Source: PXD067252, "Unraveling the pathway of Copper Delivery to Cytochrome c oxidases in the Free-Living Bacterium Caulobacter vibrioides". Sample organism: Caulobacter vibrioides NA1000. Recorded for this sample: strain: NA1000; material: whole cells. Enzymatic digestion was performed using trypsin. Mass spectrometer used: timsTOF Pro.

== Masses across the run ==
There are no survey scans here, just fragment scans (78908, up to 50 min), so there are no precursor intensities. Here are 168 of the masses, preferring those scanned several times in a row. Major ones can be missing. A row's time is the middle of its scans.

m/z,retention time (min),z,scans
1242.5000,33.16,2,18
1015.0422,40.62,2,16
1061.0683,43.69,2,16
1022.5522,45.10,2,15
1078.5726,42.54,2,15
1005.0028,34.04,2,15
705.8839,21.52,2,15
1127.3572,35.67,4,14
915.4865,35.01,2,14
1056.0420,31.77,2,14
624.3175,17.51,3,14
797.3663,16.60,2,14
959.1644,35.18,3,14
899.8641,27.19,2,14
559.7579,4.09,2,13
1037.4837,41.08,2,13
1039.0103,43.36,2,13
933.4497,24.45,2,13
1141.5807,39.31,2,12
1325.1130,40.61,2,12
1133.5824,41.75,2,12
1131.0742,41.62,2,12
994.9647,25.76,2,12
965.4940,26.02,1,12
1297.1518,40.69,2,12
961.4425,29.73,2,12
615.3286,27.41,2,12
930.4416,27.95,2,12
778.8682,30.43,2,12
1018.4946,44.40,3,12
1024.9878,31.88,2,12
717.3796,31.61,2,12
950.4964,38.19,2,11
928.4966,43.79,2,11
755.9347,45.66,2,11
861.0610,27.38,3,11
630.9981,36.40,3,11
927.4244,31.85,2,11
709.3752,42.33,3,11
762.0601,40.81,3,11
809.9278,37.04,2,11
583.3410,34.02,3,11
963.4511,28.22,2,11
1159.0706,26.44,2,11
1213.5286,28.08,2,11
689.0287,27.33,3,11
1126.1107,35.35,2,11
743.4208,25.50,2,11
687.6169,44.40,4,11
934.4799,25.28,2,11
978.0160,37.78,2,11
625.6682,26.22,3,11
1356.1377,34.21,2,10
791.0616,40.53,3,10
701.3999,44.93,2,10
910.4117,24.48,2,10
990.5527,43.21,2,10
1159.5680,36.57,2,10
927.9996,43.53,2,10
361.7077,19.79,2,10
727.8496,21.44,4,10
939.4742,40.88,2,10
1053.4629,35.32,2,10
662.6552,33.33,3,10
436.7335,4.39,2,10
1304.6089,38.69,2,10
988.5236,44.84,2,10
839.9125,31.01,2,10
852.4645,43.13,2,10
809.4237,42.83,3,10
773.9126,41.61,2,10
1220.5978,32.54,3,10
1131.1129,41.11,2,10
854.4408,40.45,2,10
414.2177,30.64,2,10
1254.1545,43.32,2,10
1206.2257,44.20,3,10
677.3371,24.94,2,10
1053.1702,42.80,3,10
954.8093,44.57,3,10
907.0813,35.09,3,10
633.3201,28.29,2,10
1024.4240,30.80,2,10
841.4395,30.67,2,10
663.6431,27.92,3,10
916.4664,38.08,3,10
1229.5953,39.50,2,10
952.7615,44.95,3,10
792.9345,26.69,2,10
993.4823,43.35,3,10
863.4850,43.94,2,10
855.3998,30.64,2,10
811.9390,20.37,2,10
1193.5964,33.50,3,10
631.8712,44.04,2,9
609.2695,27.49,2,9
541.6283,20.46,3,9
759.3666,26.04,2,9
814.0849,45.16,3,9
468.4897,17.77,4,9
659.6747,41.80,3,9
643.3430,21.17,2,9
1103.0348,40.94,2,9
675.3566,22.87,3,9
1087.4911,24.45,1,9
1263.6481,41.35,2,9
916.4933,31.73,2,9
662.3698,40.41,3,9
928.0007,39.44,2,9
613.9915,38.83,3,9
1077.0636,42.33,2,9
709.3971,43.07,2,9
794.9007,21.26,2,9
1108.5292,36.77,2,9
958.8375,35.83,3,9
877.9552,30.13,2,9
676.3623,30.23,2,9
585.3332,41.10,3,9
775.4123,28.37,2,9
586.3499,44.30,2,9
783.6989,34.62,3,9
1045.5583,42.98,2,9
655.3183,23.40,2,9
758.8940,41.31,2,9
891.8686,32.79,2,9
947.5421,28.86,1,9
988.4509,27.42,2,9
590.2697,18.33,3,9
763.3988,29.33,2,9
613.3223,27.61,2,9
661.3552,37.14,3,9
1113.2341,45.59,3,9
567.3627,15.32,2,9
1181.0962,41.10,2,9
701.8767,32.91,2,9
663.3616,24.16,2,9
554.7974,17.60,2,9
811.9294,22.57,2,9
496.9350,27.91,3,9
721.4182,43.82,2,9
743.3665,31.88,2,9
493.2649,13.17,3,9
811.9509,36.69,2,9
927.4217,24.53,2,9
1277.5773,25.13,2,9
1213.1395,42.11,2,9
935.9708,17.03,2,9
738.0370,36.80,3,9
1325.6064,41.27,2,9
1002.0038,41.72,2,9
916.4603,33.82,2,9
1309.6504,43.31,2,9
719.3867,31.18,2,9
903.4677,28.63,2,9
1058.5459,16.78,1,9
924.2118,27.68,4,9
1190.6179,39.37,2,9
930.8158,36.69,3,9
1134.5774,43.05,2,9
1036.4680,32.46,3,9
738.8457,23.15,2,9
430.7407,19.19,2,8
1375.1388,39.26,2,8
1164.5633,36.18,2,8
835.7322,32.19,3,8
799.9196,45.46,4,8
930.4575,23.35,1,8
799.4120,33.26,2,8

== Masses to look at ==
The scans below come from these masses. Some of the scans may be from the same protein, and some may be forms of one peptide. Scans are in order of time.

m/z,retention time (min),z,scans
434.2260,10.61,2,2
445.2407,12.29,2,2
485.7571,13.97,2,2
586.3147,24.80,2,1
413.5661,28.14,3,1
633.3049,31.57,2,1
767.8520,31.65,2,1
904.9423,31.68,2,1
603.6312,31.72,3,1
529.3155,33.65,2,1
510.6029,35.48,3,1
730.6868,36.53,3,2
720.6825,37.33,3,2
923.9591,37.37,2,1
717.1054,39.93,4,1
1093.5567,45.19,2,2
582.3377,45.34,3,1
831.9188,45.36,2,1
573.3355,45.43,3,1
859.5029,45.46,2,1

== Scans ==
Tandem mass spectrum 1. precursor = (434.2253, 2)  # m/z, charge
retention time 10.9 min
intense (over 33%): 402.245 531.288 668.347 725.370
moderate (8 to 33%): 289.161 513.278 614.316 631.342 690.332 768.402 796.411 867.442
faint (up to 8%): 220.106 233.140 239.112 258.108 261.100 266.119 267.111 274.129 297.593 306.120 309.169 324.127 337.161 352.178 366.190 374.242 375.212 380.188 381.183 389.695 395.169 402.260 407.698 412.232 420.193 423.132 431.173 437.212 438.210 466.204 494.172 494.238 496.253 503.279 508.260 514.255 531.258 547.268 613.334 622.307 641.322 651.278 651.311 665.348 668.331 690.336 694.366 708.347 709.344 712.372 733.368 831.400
Identified fragments: 289.161 = y3 | 402.245 = y4 | 531.288 = y5 | 668.347 = y6 | 725.370 = y7 | 796.411 = y8 | 337.161 = b4 | 466.204 = b5 | 513.278 = y5-H2O | 514.255 = y5-NH3 | 651.311 = y6-NH3 | 708.347 = y7-NH3 | 389.695 = y8-H2O++ | 309.169 = a4 | 438.210 = a5 | 867.442 = p | 239.112 = internal HE-CO | 267.111 = internal HE | 395.169 = internal AGHE | 437.212 = internal GHEL
Peptide: AAGHELGGR - secure, 99%
From: Molybdenum cofactor biosynthesis protein B (moaB, A0A0H3C3L0)

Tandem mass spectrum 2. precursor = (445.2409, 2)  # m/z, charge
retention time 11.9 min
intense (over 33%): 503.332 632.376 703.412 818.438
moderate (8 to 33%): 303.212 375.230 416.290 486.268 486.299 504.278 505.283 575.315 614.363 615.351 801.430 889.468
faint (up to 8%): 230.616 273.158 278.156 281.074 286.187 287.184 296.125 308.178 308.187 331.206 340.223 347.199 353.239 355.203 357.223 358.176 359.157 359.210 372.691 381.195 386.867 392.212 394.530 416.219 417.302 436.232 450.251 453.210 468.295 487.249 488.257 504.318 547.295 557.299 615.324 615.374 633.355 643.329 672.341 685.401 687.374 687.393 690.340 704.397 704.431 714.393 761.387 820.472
Identified fragments: 303.212 = y2 | 503.332 = y4 | 632.376 = y5 | 703.412 = y6 | 818.438 = y7 | 286.187 = y2-NH3 | 486.299 = y4-NH3 | 614.363 = y5-H2O | 615.351 = y5-NH3 | 308.178 = y5-NH3++ | 685.401 = y6-H2O | 436.232 = p-H2O++ | 357.223 = internal SLR | 486.268 = internal ESLR
Peptide: ADAESLRK - secure, 99%
From: tRNA uridine 5-carboxymethylaminomethyl modification enzyme MnmG (mnmG, B8GW33)

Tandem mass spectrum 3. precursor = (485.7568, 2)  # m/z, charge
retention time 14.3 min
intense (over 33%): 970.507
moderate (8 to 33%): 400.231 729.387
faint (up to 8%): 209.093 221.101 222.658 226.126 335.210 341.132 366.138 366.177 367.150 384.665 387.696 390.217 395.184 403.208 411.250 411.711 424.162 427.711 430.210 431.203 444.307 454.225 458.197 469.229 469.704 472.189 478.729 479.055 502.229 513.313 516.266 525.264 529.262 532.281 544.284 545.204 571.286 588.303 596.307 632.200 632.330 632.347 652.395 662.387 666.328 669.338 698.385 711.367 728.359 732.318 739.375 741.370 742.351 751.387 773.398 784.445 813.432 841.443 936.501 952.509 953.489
Identified fragments: 400.231 = y4 | 513.313 = y5 | 335.210 = y6++ | 784.445 = y7 | 458.197 = b4 | 571.286 = b5 | 739.375 = b7 | 652.395 = y6-NH3 | 970.507 = p
Peptide: GEDRIPAGR - probable, 90%
From: tRNA uridine 5-carboxymethylaminomethyl modification enzyme MnmG (mnmG, B8GW33)

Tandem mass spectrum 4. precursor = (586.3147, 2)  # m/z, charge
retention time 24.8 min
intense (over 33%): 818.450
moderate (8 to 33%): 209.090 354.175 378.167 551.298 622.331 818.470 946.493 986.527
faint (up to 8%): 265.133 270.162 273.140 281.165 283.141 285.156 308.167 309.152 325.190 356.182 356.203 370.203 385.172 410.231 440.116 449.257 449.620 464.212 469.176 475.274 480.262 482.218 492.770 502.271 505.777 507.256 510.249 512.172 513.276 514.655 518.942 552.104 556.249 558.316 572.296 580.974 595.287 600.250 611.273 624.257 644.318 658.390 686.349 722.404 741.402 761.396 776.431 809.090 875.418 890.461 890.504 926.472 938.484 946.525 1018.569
Identified fragments: 480.262 = y4 | 551.298 = y5 | 622.331 = y6 | 818.450 = y8 | 946.525 = y10 | 283.141 = b4 | 354.175 = b5 | 926.472 = b11 | 265.133 = b4-H2O | 325.190 = internal GAPV
Peptide: GPAGAPVAAYAAR - secure, 99%
From: Phosphatidylserine decarboxylase (CCNA_02603, A0A0H3CA72)

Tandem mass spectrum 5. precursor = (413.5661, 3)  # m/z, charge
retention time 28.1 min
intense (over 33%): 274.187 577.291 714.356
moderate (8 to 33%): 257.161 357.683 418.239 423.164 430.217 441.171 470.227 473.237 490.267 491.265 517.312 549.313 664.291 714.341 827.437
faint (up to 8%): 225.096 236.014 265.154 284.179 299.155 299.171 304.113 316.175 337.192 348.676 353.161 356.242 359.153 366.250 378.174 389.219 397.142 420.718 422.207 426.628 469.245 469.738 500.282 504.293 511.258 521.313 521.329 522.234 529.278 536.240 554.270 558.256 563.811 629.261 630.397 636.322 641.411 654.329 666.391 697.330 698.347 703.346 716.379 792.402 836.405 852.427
Identified fragments: 274.187 = y2 | 389.219 = y3 | 490.267 = y4 | 577.291 = y5 | 714.356 = y6 | 357.683 = y6++ | 827.437 = y7 | 257.161 = y2-NH3 | 473.237 = y4-NH3 | 697.330 = y6-NH3 | 348.676 = y6-H2O++ | 469.245 = y8-H2O++ | 469.738 = y8-NH3++ | 299.171 = internal GLQ | 304.113 = internal STD
Peptide: LGLQLHSTDVR - secure, 99%
From: MarR-family transcriptional regulator (CCNA_02474, A0A0H3C962)

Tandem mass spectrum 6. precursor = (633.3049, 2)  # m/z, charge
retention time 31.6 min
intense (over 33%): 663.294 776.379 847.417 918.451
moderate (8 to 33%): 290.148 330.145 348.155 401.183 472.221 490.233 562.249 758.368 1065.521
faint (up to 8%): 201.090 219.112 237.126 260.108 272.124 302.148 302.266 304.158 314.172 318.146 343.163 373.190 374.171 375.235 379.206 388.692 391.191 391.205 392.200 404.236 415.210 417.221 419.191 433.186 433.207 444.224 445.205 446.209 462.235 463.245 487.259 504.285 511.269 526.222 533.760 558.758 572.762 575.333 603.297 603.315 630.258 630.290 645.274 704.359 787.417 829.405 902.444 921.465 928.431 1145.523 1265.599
Identified fragments: 304.158 = y2 | 433.207 = y3 | 562.249 = y4 | 663.294 = y5 | 776.379 = y6 | 388.692 = y6++ | 847.417 = y7 | 918.451 = y8 | 1065.521 = y9 | 201.090 = b2 | 348.155 = b3 | 419.191 = b4 | 490.233 = b5 | 603.315 = b6 | 704.359 = b7 | 758.368 = y6-H2O | 829.405 = y7-H2O | 415.210 = y7-H2O++ | 330.145 = b3-H2O | 401.183 = b4-H2O | 472.221 = b5-H2O | 462.235 = a5 | 1265.599 = p | 219.112 = internal AF | 290.148 = internal AFA
Peptide: EAFAALTEEER - secure, 99%
From: MarR-family transcriptional regulator (CCNA_02474, A0A0H3C962)

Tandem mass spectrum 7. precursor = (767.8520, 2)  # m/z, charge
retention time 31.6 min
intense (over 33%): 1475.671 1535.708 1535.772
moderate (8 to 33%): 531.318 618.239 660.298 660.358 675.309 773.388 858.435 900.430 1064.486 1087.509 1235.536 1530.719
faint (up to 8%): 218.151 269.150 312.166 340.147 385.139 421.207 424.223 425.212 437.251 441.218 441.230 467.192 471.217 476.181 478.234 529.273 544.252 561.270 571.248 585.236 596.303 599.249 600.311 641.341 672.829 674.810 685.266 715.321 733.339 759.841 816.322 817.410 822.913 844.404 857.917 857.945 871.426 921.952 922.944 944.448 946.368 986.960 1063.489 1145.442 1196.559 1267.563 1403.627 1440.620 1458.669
Identified fragments: 437.251 = y3 | 600.311 = y4 | 900.430 = y7 | 1063.489 = y8 | 1235.536 = y10 | 674.810 = y11++ | 471.217 = b5 | 675.309 = y11++ isotope | 1064.486 = y8 isotope
Peptide: ANLGDYGQDYVYR at M+1 - favoured, 75%; else something else - outside chance, 25%
From: Phosphatidylserine decarboxylase (CCNA_02603, A0A0H3CA72), if the peptide is right

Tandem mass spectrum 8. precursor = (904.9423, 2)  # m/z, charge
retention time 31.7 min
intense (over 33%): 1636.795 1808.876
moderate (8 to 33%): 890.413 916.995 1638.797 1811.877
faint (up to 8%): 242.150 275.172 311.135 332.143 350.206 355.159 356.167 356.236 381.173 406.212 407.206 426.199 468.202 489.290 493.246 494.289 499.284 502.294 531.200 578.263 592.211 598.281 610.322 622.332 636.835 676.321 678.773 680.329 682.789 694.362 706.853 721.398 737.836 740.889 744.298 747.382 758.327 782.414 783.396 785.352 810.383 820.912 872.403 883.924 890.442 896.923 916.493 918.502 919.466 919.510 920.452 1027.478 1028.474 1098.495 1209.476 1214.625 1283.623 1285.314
Identified fragments: 275.172 = y3 | 406.212 = y4 | 493.246 = y5 | 890.413 = y8 | 1027.478 = y9 | 1636.795 = y15 | 598.281 = b6 | 782.414 = b8 | 919.466 = b9 | 872.403 = y8-H2O | 810.383 = y15-NH3++ | 381.173 = b4-H2O | 242.150 = a3 | 1808.876 = p | 355.159 = internal PEQ | 426.199 = internal PEQA | 610.322 = internal PEQAIA
Peptide: ATPEQAIAHPNWSMGAK - secure, 99%
From: 1-deoxy-D-xylulose 5-phosphate reductoisomerase (dxr, B8GWR7)

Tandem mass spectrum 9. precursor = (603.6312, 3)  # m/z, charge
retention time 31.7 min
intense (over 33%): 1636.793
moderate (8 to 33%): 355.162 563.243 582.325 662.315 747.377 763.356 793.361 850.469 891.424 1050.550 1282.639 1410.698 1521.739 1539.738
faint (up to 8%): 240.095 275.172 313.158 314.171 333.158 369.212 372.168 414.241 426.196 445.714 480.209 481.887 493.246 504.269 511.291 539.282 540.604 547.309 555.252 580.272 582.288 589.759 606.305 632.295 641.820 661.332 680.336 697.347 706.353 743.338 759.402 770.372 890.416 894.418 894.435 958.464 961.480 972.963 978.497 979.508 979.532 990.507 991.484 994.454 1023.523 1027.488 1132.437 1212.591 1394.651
The same neutral mass as scan 8, in a different charge state and at about the same time. Recurring here: scan 8's y3, y5, y8, y9 and y15.
Identified fragments: 275.172 = y3 | 493.246 = y5 | 793.361 = y7 | 890.416 = y8 | 445.714 = y8++ | 1027.488 = y9 | 606.305 = y11++ | 1282.639 = y12 | 641.820 = y12++ | 1410.698 = y13 | 1539.738 = y14 | 770.372 = y14++ | 1636.793 = y15 | 1521.739 = y14-H2O | 580.272 = b6-H2O | 355.162 = internal PEQ | 426.196 = internal PEQA | 539.282 = internal PEQAI
Peptide: ATPEQAIAHPNWSMGAK - secure, 99%
From: 1-deoxy-D-xylulose 5-phosphate reductoisomerase (dxr, B8GWR7)

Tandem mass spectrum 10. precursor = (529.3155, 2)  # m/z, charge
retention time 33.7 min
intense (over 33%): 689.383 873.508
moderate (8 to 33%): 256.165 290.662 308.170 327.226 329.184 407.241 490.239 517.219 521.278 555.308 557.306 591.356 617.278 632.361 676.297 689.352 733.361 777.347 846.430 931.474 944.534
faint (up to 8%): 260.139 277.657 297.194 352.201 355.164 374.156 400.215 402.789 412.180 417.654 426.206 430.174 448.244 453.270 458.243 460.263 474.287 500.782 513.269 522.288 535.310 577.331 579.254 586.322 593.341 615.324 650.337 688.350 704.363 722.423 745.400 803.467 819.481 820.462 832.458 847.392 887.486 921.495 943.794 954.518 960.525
Identified fragments: 474.287 = y4 | 632.361 = y6 | 689.383 = y7 | 873.508 = y9 | 944.534 = y10 | 256.165 = b3 | 615.324 = y6-NH3 | 308.170 = y6-NH3++ | 329.184 = internal IGGT
Peptide: LAAIGGTLDVK - secure, 99%
From: Two-component sensor histidine kinase (CCNA_01207, A0A0H3C5Y9)

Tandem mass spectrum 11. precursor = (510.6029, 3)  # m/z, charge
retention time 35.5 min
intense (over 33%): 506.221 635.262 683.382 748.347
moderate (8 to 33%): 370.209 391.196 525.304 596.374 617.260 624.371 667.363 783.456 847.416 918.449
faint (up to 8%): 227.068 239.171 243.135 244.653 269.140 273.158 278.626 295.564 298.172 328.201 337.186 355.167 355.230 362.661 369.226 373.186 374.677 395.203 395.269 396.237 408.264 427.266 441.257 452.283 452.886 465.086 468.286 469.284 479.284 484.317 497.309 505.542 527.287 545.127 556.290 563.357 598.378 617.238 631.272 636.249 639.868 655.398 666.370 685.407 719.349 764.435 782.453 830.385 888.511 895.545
Identified fragments: 391.196 = y3 | 506.221 = y4 | 635.262 = y5 | 748.347 = y6 | 374.677 = y6++ | 847.416 = y7 | 918.449 = y8 | 683.382 = b6 | 782.453 = b7 | 895.545 = b8 | 373.186 = y3-H2O | 617.260 = y5-H2O | 830.385 = y7-NH3 | 395.203 = b3-NH3 | 666.370 = b6-NH3 | 764.435 = b7-H2O | 243.135 = internal IE
Peptide: WKPSLAVIEDESR - secure, 99%
From: 1-deoxy-D-xylulose 5-phosphate reductoisomerase (dxr, B8GWR7)

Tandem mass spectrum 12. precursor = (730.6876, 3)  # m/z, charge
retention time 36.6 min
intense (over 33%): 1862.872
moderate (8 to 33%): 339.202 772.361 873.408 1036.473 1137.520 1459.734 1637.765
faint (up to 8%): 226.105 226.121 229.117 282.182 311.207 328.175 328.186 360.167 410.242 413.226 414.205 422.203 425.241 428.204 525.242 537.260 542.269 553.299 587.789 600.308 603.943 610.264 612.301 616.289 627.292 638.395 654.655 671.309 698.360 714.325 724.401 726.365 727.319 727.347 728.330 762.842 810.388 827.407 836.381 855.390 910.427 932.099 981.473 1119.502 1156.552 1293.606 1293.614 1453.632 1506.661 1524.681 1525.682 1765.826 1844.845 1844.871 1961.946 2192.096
Identified fragments: 413.226 = y3 | 542.269 = y4 | 671.309 = y5 | 772.361 = y6 | 873.408 = y7 | 1036.473 = y8 | 1137.520 = y9 | 1293.606 = y11 | 1453.632 = y12 | 727.319 = y12++ | 1524.681 = y13 | 762.842 = y13++ | 1637.765 = y14 | 1765.826 = y15 | 1862.872 = y16 | 1961.946 = y17 | 981.473 = y17++ | 654.655 = y17+++ | 229.117 = b2 | 328.186 = b3 | 425.241 = b4 | 553.299 = b5 | 525.242 = y4-NH3 | 855.390 = y7-H2O | 428.204 = y7-H2O++ | 1119.502 = y9-H2O | 1506.661 = y13-H2O | 810.388 = y14-H2O++ | 1844.871 = y16-H2O | 226.121 = internal PQ | 339.202 = internal PQI | 410.242 = internal PQIA | 627.292 = internal PQIAC[Carbamidomethyl]G
Peptide: IDVPQIAC[Carbamidomethyl]GVTYTTEETHR - secure, 99%
From: tRNA uridine 5-carboxymethylaminomethyl modification enzyme MnmG (mnmG, B8GW33)

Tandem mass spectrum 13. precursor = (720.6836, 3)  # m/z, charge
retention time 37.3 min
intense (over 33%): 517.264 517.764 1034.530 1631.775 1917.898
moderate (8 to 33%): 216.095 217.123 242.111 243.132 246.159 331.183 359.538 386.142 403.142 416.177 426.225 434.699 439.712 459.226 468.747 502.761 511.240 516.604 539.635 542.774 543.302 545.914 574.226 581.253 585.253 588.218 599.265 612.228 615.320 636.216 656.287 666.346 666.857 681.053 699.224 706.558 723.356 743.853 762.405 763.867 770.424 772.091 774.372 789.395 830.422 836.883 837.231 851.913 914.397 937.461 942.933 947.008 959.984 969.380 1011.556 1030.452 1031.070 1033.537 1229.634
Identified fragments: 426.225 = y3 | 789.395 = y6 | 468.747 = y7++ | 1033.537 = y8 | 517.264 = y8++ | 1229.634 = y10 | 615.320 = y10++ | 723.356 = y12++ | 1631.775 = y14 | 851.913 = y15++ | 1917.898 = y17 | 243.132 = b2 | 403.142 = internal ADDT | 416.177 = internal ESQA
Peptide: LESQAADDTPVPFSYLNHR - secure, 99%
From: tRNA uridine 5-carboxymethylaminomethyl modification enzyme MnmG (mnmG, B8GW33)

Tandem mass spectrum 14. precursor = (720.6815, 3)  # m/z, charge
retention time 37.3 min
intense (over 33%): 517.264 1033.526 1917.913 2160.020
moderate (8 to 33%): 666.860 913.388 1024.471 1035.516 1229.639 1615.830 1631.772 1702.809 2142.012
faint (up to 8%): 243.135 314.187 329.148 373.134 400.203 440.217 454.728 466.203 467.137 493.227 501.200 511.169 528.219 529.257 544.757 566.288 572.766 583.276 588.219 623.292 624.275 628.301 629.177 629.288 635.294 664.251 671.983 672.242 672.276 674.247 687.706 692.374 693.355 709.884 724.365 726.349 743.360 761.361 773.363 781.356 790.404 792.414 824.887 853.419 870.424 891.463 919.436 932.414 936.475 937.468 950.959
Same precursor as scan 13 and at about the same time. Recurring here: that scan's b2, y8, y8++, y10, y14 and y17.
Identified fragments: 936.475 = y7 | 1033.526 = y8 | 517.264 = y8++ | 1229.639 = y10 | 1631.772 = y14 | 1702.809 = y15 | 1917.913 = y17 | 243.135 = b2 | 529.257 = b5 | 919.436 = y7-NH3 | 950.959 = y17-NH3++ | 440.217 = b4-H2O | 583.276 = b6-NH3 | 913.388 = b9-H2O | 373.134 = internal AADD
Peptide: LESQAADDTPVPFSYLNHR - probable, 90%
From: tRNA uridine 5-carboxymethylaminomethyl modification enzyme MnmG (mnmG, B8GW33)

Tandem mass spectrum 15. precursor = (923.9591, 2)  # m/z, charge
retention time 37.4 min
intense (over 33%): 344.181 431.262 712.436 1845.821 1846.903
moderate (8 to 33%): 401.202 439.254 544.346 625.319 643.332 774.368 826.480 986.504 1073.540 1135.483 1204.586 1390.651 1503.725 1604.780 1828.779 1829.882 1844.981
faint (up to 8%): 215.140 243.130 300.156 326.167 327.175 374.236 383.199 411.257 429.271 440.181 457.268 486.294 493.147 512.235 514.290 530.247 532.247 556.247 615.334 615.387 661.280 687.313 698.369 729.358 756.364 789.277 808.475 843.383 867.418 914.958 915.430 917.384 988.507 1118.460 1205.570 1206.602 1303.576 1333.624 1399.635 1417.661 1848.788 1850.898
Identified fragments: 374.236 = y4 | 431.262 = y5 | 544.346 = y6 | 615.387 = y7 | 712.436 = y8 | 826.480 = y9 | 986.504 = y10 | 1073.540 = y11 | 1204.586 = y12 | 1333.624 = y13 | 1390.651 = y14 | 1503.725 = y15 | 1604.780 = y16 | 867.418 = y17++ | 243.130 = b2 | 344.181 = b3 | 457.268 = b4 | 514.290 = b5 | 643.332 = b6 | 774.368 = b7 | 1135.483 = b10 | 1303.576 = b12 | 687.313 = y14-NH3++ | 326.167 = b3-H2O | 439.254 = b4-H2O | 625.319 = b6-H2O | 756.364 = b7-H2O | 843.383 = b8-H2O | 1118.460 = b10-NH3 | 1399.635 = b13-NH3 | 215.140 = a2 | 429.271 = a4 | 486.294 = a5 | 615.334 = a6 | 914.958 = p-H2O++ | 915.430 = p-NH3++ | 1846.903 = p | 300.156 = internal IGE | 401.202 = internal ETIG
Peptide: LETIGEMSC[Carbamidomethyl]NPAIGGLGK - secure, 99%
From: tRNA uridine 5-carboxymethylaminomethyl modification enzyme MnmG (mnmG, B8GW33)

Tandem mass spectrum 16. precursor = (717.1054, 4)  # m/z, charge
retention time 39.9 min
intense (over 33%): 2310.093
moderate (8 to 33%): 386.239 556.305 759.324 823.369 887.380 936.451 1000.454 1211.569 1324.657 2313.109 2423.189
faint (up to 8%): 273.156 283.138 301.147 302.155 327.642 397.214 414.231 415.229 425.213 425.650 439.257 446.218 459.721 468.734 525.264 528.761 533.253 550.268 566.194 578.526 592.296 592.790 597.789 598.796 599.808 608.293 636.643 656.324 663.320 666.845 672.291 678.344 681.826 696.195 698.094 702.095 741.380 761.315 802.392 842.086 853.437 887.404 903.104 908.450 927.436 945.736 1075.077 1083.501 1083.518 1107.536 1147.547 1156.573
Identified fragments: 672.291 = y5 | 759.324 = y6 | 887.380 = y7 | 1000.454 = y8 | 550.268 = y9++ | 2310.093 = y20 | 2423.189 = y21 | 908.450 = y25+++ | 556.305 = b7 | 1083.518 = b12 | 327.642 = y5-H2O++ | 1324.657 = y24-H2O++ | 425.213 = b6-H2O
Peptide: AAGGSVIPVDSEHSAIFQVLQSEC[Carbamidomethyl]AHR - probable, 90%
From: 1-deoxy-D-xylulose 5-phosphate reductoisomerase (dxr, B8GWR7)

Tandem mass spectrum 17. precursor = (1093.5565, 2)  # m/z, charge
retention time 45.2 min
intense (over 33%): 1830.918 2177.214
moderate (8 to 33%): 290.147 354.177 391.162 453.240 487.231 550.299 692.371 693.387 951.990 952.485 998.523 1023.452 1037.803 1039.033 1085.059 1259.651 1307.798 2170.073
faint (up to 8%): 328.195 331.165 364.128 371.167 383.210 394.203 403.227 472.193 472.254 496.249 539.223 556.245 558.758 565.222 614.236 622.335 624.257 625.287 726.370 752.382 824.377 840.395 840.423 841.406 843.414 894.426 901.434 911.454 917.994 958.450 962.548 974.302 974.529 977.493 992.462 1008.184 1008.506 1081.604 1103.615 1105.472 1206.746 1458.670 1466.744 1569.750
Identified fragments: 290.147 = y2 | 403.227 = y3 | 550.299 = y4 | 692.371 = y6 | 1830.918 = y18 | 1008.506 = y21++ | 453.240 = b6 | 726.370 = b9 | 840.395 = b10 | 911.454 = b11 | 894.426 = b11-NH3 | 1085.059 = p-NH3++ | 371.167 = internal NAAN | 841.406 = b10 isotope
Peptide: LGGGAPAAMNAANEVAVAAFLDR - probable, 90%
From: 1-deoxy-D-xylulose 5-phosphate reductoisomerase (dxr, B8GWR7)

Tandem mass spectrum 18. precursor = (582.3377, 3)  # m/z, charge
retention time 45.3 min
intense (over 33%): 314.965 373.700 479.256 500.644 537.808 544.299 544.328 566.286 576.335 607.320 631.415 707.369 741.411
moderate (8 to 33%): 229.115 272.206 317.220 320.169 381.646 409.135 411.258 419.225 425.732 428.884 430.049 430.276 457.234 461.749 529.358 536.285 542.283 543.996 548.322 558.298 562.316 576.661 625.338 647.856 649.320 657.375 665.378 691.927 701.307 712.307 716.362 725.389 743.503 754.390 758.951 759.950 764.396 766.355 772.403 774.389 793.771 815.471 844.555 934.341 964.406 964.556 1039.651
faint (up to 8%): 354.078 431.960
Identified fragments: 317.220 = y3 | 743.503 = y7 | 844.555 = y8 | 758.951 = y14++ | 543.996 = y15+++ | 229.115 = b2 | 707.369 = b6 | 764.396 = b7 | 558.298 = b10++ | 373.700 = b7-H2O++ | 741.411 = b14-H2O++ | 576.335 = p-H2O+++ | 576.661 = p-NH3+++ | 544.328 = y15+++ isotope
Peptide: DLHDLLGHTLTLVAVK - probable, 90%
From: Two-component sensor histidine kinase (CCNA_01207, A0A0H3C5Y9)

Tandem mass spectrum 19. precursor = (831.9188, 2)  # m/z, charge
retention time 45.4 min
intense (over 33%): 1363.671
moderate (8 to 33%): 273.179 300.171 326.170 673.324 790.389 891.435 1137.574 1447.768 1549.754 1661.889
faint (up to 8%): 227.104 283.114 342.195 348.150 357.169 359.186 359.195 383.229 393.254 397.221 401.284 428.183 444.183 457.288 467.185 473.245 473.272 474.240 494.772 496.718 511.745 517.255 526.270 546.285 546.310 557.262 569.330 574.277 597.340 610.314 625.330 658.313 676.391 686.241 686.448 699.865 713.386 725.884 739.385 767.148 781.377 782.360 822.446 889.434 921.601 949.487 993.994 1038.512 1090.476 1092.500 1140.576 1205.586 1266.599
Identified fragments: 790.389 = y6 | 891.435 = y7 | 1038.512 = y8 | 1137.574 = y9 | 1363.671 = y11 | 1549.754 = y12 | 300.171 = b2 | 397.221 = b3 | 526.270 = b4 | 625.330 = b5 | 673.324 = y11-H2O++ | 597.340 = a5 | 227.104 = internal PE | 473.245 = internal PEVF
Peptide: IWPEVFTWNTDVR - secure, 99%
From: tRNA uridine 5-carboxymethylaminomethyl modification enzyme MnmG (mnmG, B8GW33)

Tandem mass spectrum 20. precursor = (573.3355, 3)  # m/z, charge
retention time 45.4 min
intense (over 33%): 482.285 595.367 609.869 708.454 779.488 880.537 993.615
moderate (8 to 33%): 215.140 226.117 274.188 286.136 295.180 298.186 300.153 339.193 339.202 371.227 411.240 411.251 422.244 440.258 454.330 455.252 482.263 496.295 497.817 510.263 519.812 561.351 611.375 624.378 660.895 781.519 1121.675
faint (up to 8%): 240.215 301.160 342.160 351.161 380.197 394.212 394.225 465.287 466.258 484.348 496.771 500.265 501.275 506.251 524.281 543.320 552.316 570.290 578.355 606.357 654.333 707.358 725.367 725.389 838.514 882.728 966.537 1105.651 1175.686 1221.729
Identified fragments: 274.188 = y2 | 411.251 = y3 | 482.285 = y4 | 595.367 = y5 | 298.186 = y5++ | 708.454 = y6 | 779.488 = y7 | 880.537 = y8 | 993.615 = y9 | 1121.675 = y11 | 561.351 = y11++ | 609.869 = y12++ | 300.153 = b3 | 500.265 = b5 | 654.333 = b7 | 725.389 = b8 | 394.225 = y3-NH3 | 482.263 = b5-H2O | 707.358 = b8-H2O | 215.140 = a2 | 226.117 = internal PGA | 339.202 = internal PGAL
Peptide: IEGVTPGALTALLAHVR - secure, 99%
From: tRNA uridine 5-carboxymethylaminomethyl modification enzyme MnmG (mnmG, B8GW33)

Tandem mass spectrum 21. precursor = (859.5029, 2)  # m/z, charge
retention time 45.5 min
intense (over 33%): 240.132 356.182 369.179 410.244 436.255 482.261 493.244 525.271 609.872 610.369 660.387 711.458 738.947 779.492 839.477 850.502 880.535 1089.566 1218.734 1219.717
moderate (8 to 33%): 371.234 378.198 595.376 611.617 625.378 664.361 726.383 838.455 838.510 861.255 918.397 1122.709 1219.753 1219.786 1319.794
The same neutral mass as scan 20, in a different charge state and at about the same time. Recurring here: scan 20's y5, y7, y8 and y12++.
Identified fragments: 595.376 = y5 | 779.492 = y7 | 880.535 = y8 | 1218.734 = y12 | 609.872 = y12++ | 1319.794 = y13 | 660.387 = y13++ | 838.455 = b9 | 482.261 = b5-H2O | 850.502 = p-H2O++ | 610.369 = y12++ isotope
Peptide: IEGVTPGALTALLAHVR - probable, 90%
From: tRNA uridine 5-carboxymethylaminomethyl modification enzyme MnmG (mnmG, B8GW33)

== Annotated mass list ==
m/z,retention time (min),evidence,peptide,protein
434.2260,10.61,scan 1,AAGHELGGR,moaB
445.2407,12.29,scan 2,ADAESLRK,mnmG
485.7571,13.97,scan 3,GEDRIPAGR,mnmG
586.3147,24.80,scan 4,GPAGAPVAAYAAR,Phosphatidylserine decarboxylase (A0A0H3CA72)
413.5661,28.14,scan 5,LGLQLHSTDVR,MarR-family transcriptional regulator (A0A0H3C962)
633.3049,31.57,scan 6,EAFAALTEEER,MarR-family transcriptional regulator (A0A0H3C962)
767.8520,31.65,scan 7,ANLGDYGQDYVYR at M+1 (uncertain),"Phosphatidylserine decarboxylase (A0A0H3CA72), if the peptide is right"
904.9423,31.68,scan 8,ATPEQAIAHPNWSMGAK,dxr
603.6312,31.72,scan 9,ATPEQAIAHPNWSMGAK,dxr
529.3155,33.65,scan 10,LAAIGGTLDVK,Two-component sensor histidine kinase (A0A0H3C5Y9)
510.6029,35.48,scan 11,WKPSLAVIEDESR,dxr
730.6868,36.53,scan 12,IDVPQIAC[Carbamidomethyl]GVTYTTEETHR,mnmG
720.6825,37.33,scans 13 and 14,LESQAADDTPVPFSYLNHR,mnmG
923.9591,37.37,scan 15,LETIGEMSC[Carbamidomethyl]NPAIGGLGK,mnmG
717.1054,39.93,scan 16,AAGGSVIPVDSEHSAIFQVLQSEC[Carbamidomethyl]AHR,dxr
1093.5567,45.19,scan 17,LGGGAPAAMNAANEVAVAAFLDR,dxr
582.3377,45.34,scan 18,DLHDLLGHTLTLVAVK,Two-component sensor histidine kinase (A0A0H3C5Y9)
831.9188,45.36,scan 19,IWPEVFTWNTDVR,mnmG
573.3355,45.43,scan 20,IEGVTPGALTALLAHVR,mnmG
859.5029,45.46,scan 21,IEGVTPGALTALLAHVR,mnmG

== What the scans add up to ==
- Scans 2, 3, 12, 13, 14, 15, 19, 20 and 21: 7 peptides of tRNA uridine 5-carboxymethylaminomethyl modification enzyme MnmG (mnmG, B8GW33). These scans cover residues 37-54, 164-172, 213-250, 520-532, 550-557 and 597-613 of its 618 residues.
- Scans 5 and 6: 2 peptides of MarR-family transcriptional regulator (CCNA_02474, A0A0H3C962). These scans cover residues 17-27 and 123-133 of its 158 residues.
- Scans 8, 9, 11, 16 and 17: 4 peptides of 1-deoxy-D-xylulose 5-phosphate reductoisomerase (dxr, B8GWR7). These scans cover residues 55-67, 144-170, 194-210 and 320-342 of its 399 residues.
- Scans 10 and 18: 2 peptides of Two-component sensor histidine kinase (CCNA_01207, A0A0H3C5Y9). These scans cover residues 209-224 and 361-371 of its 393 residues.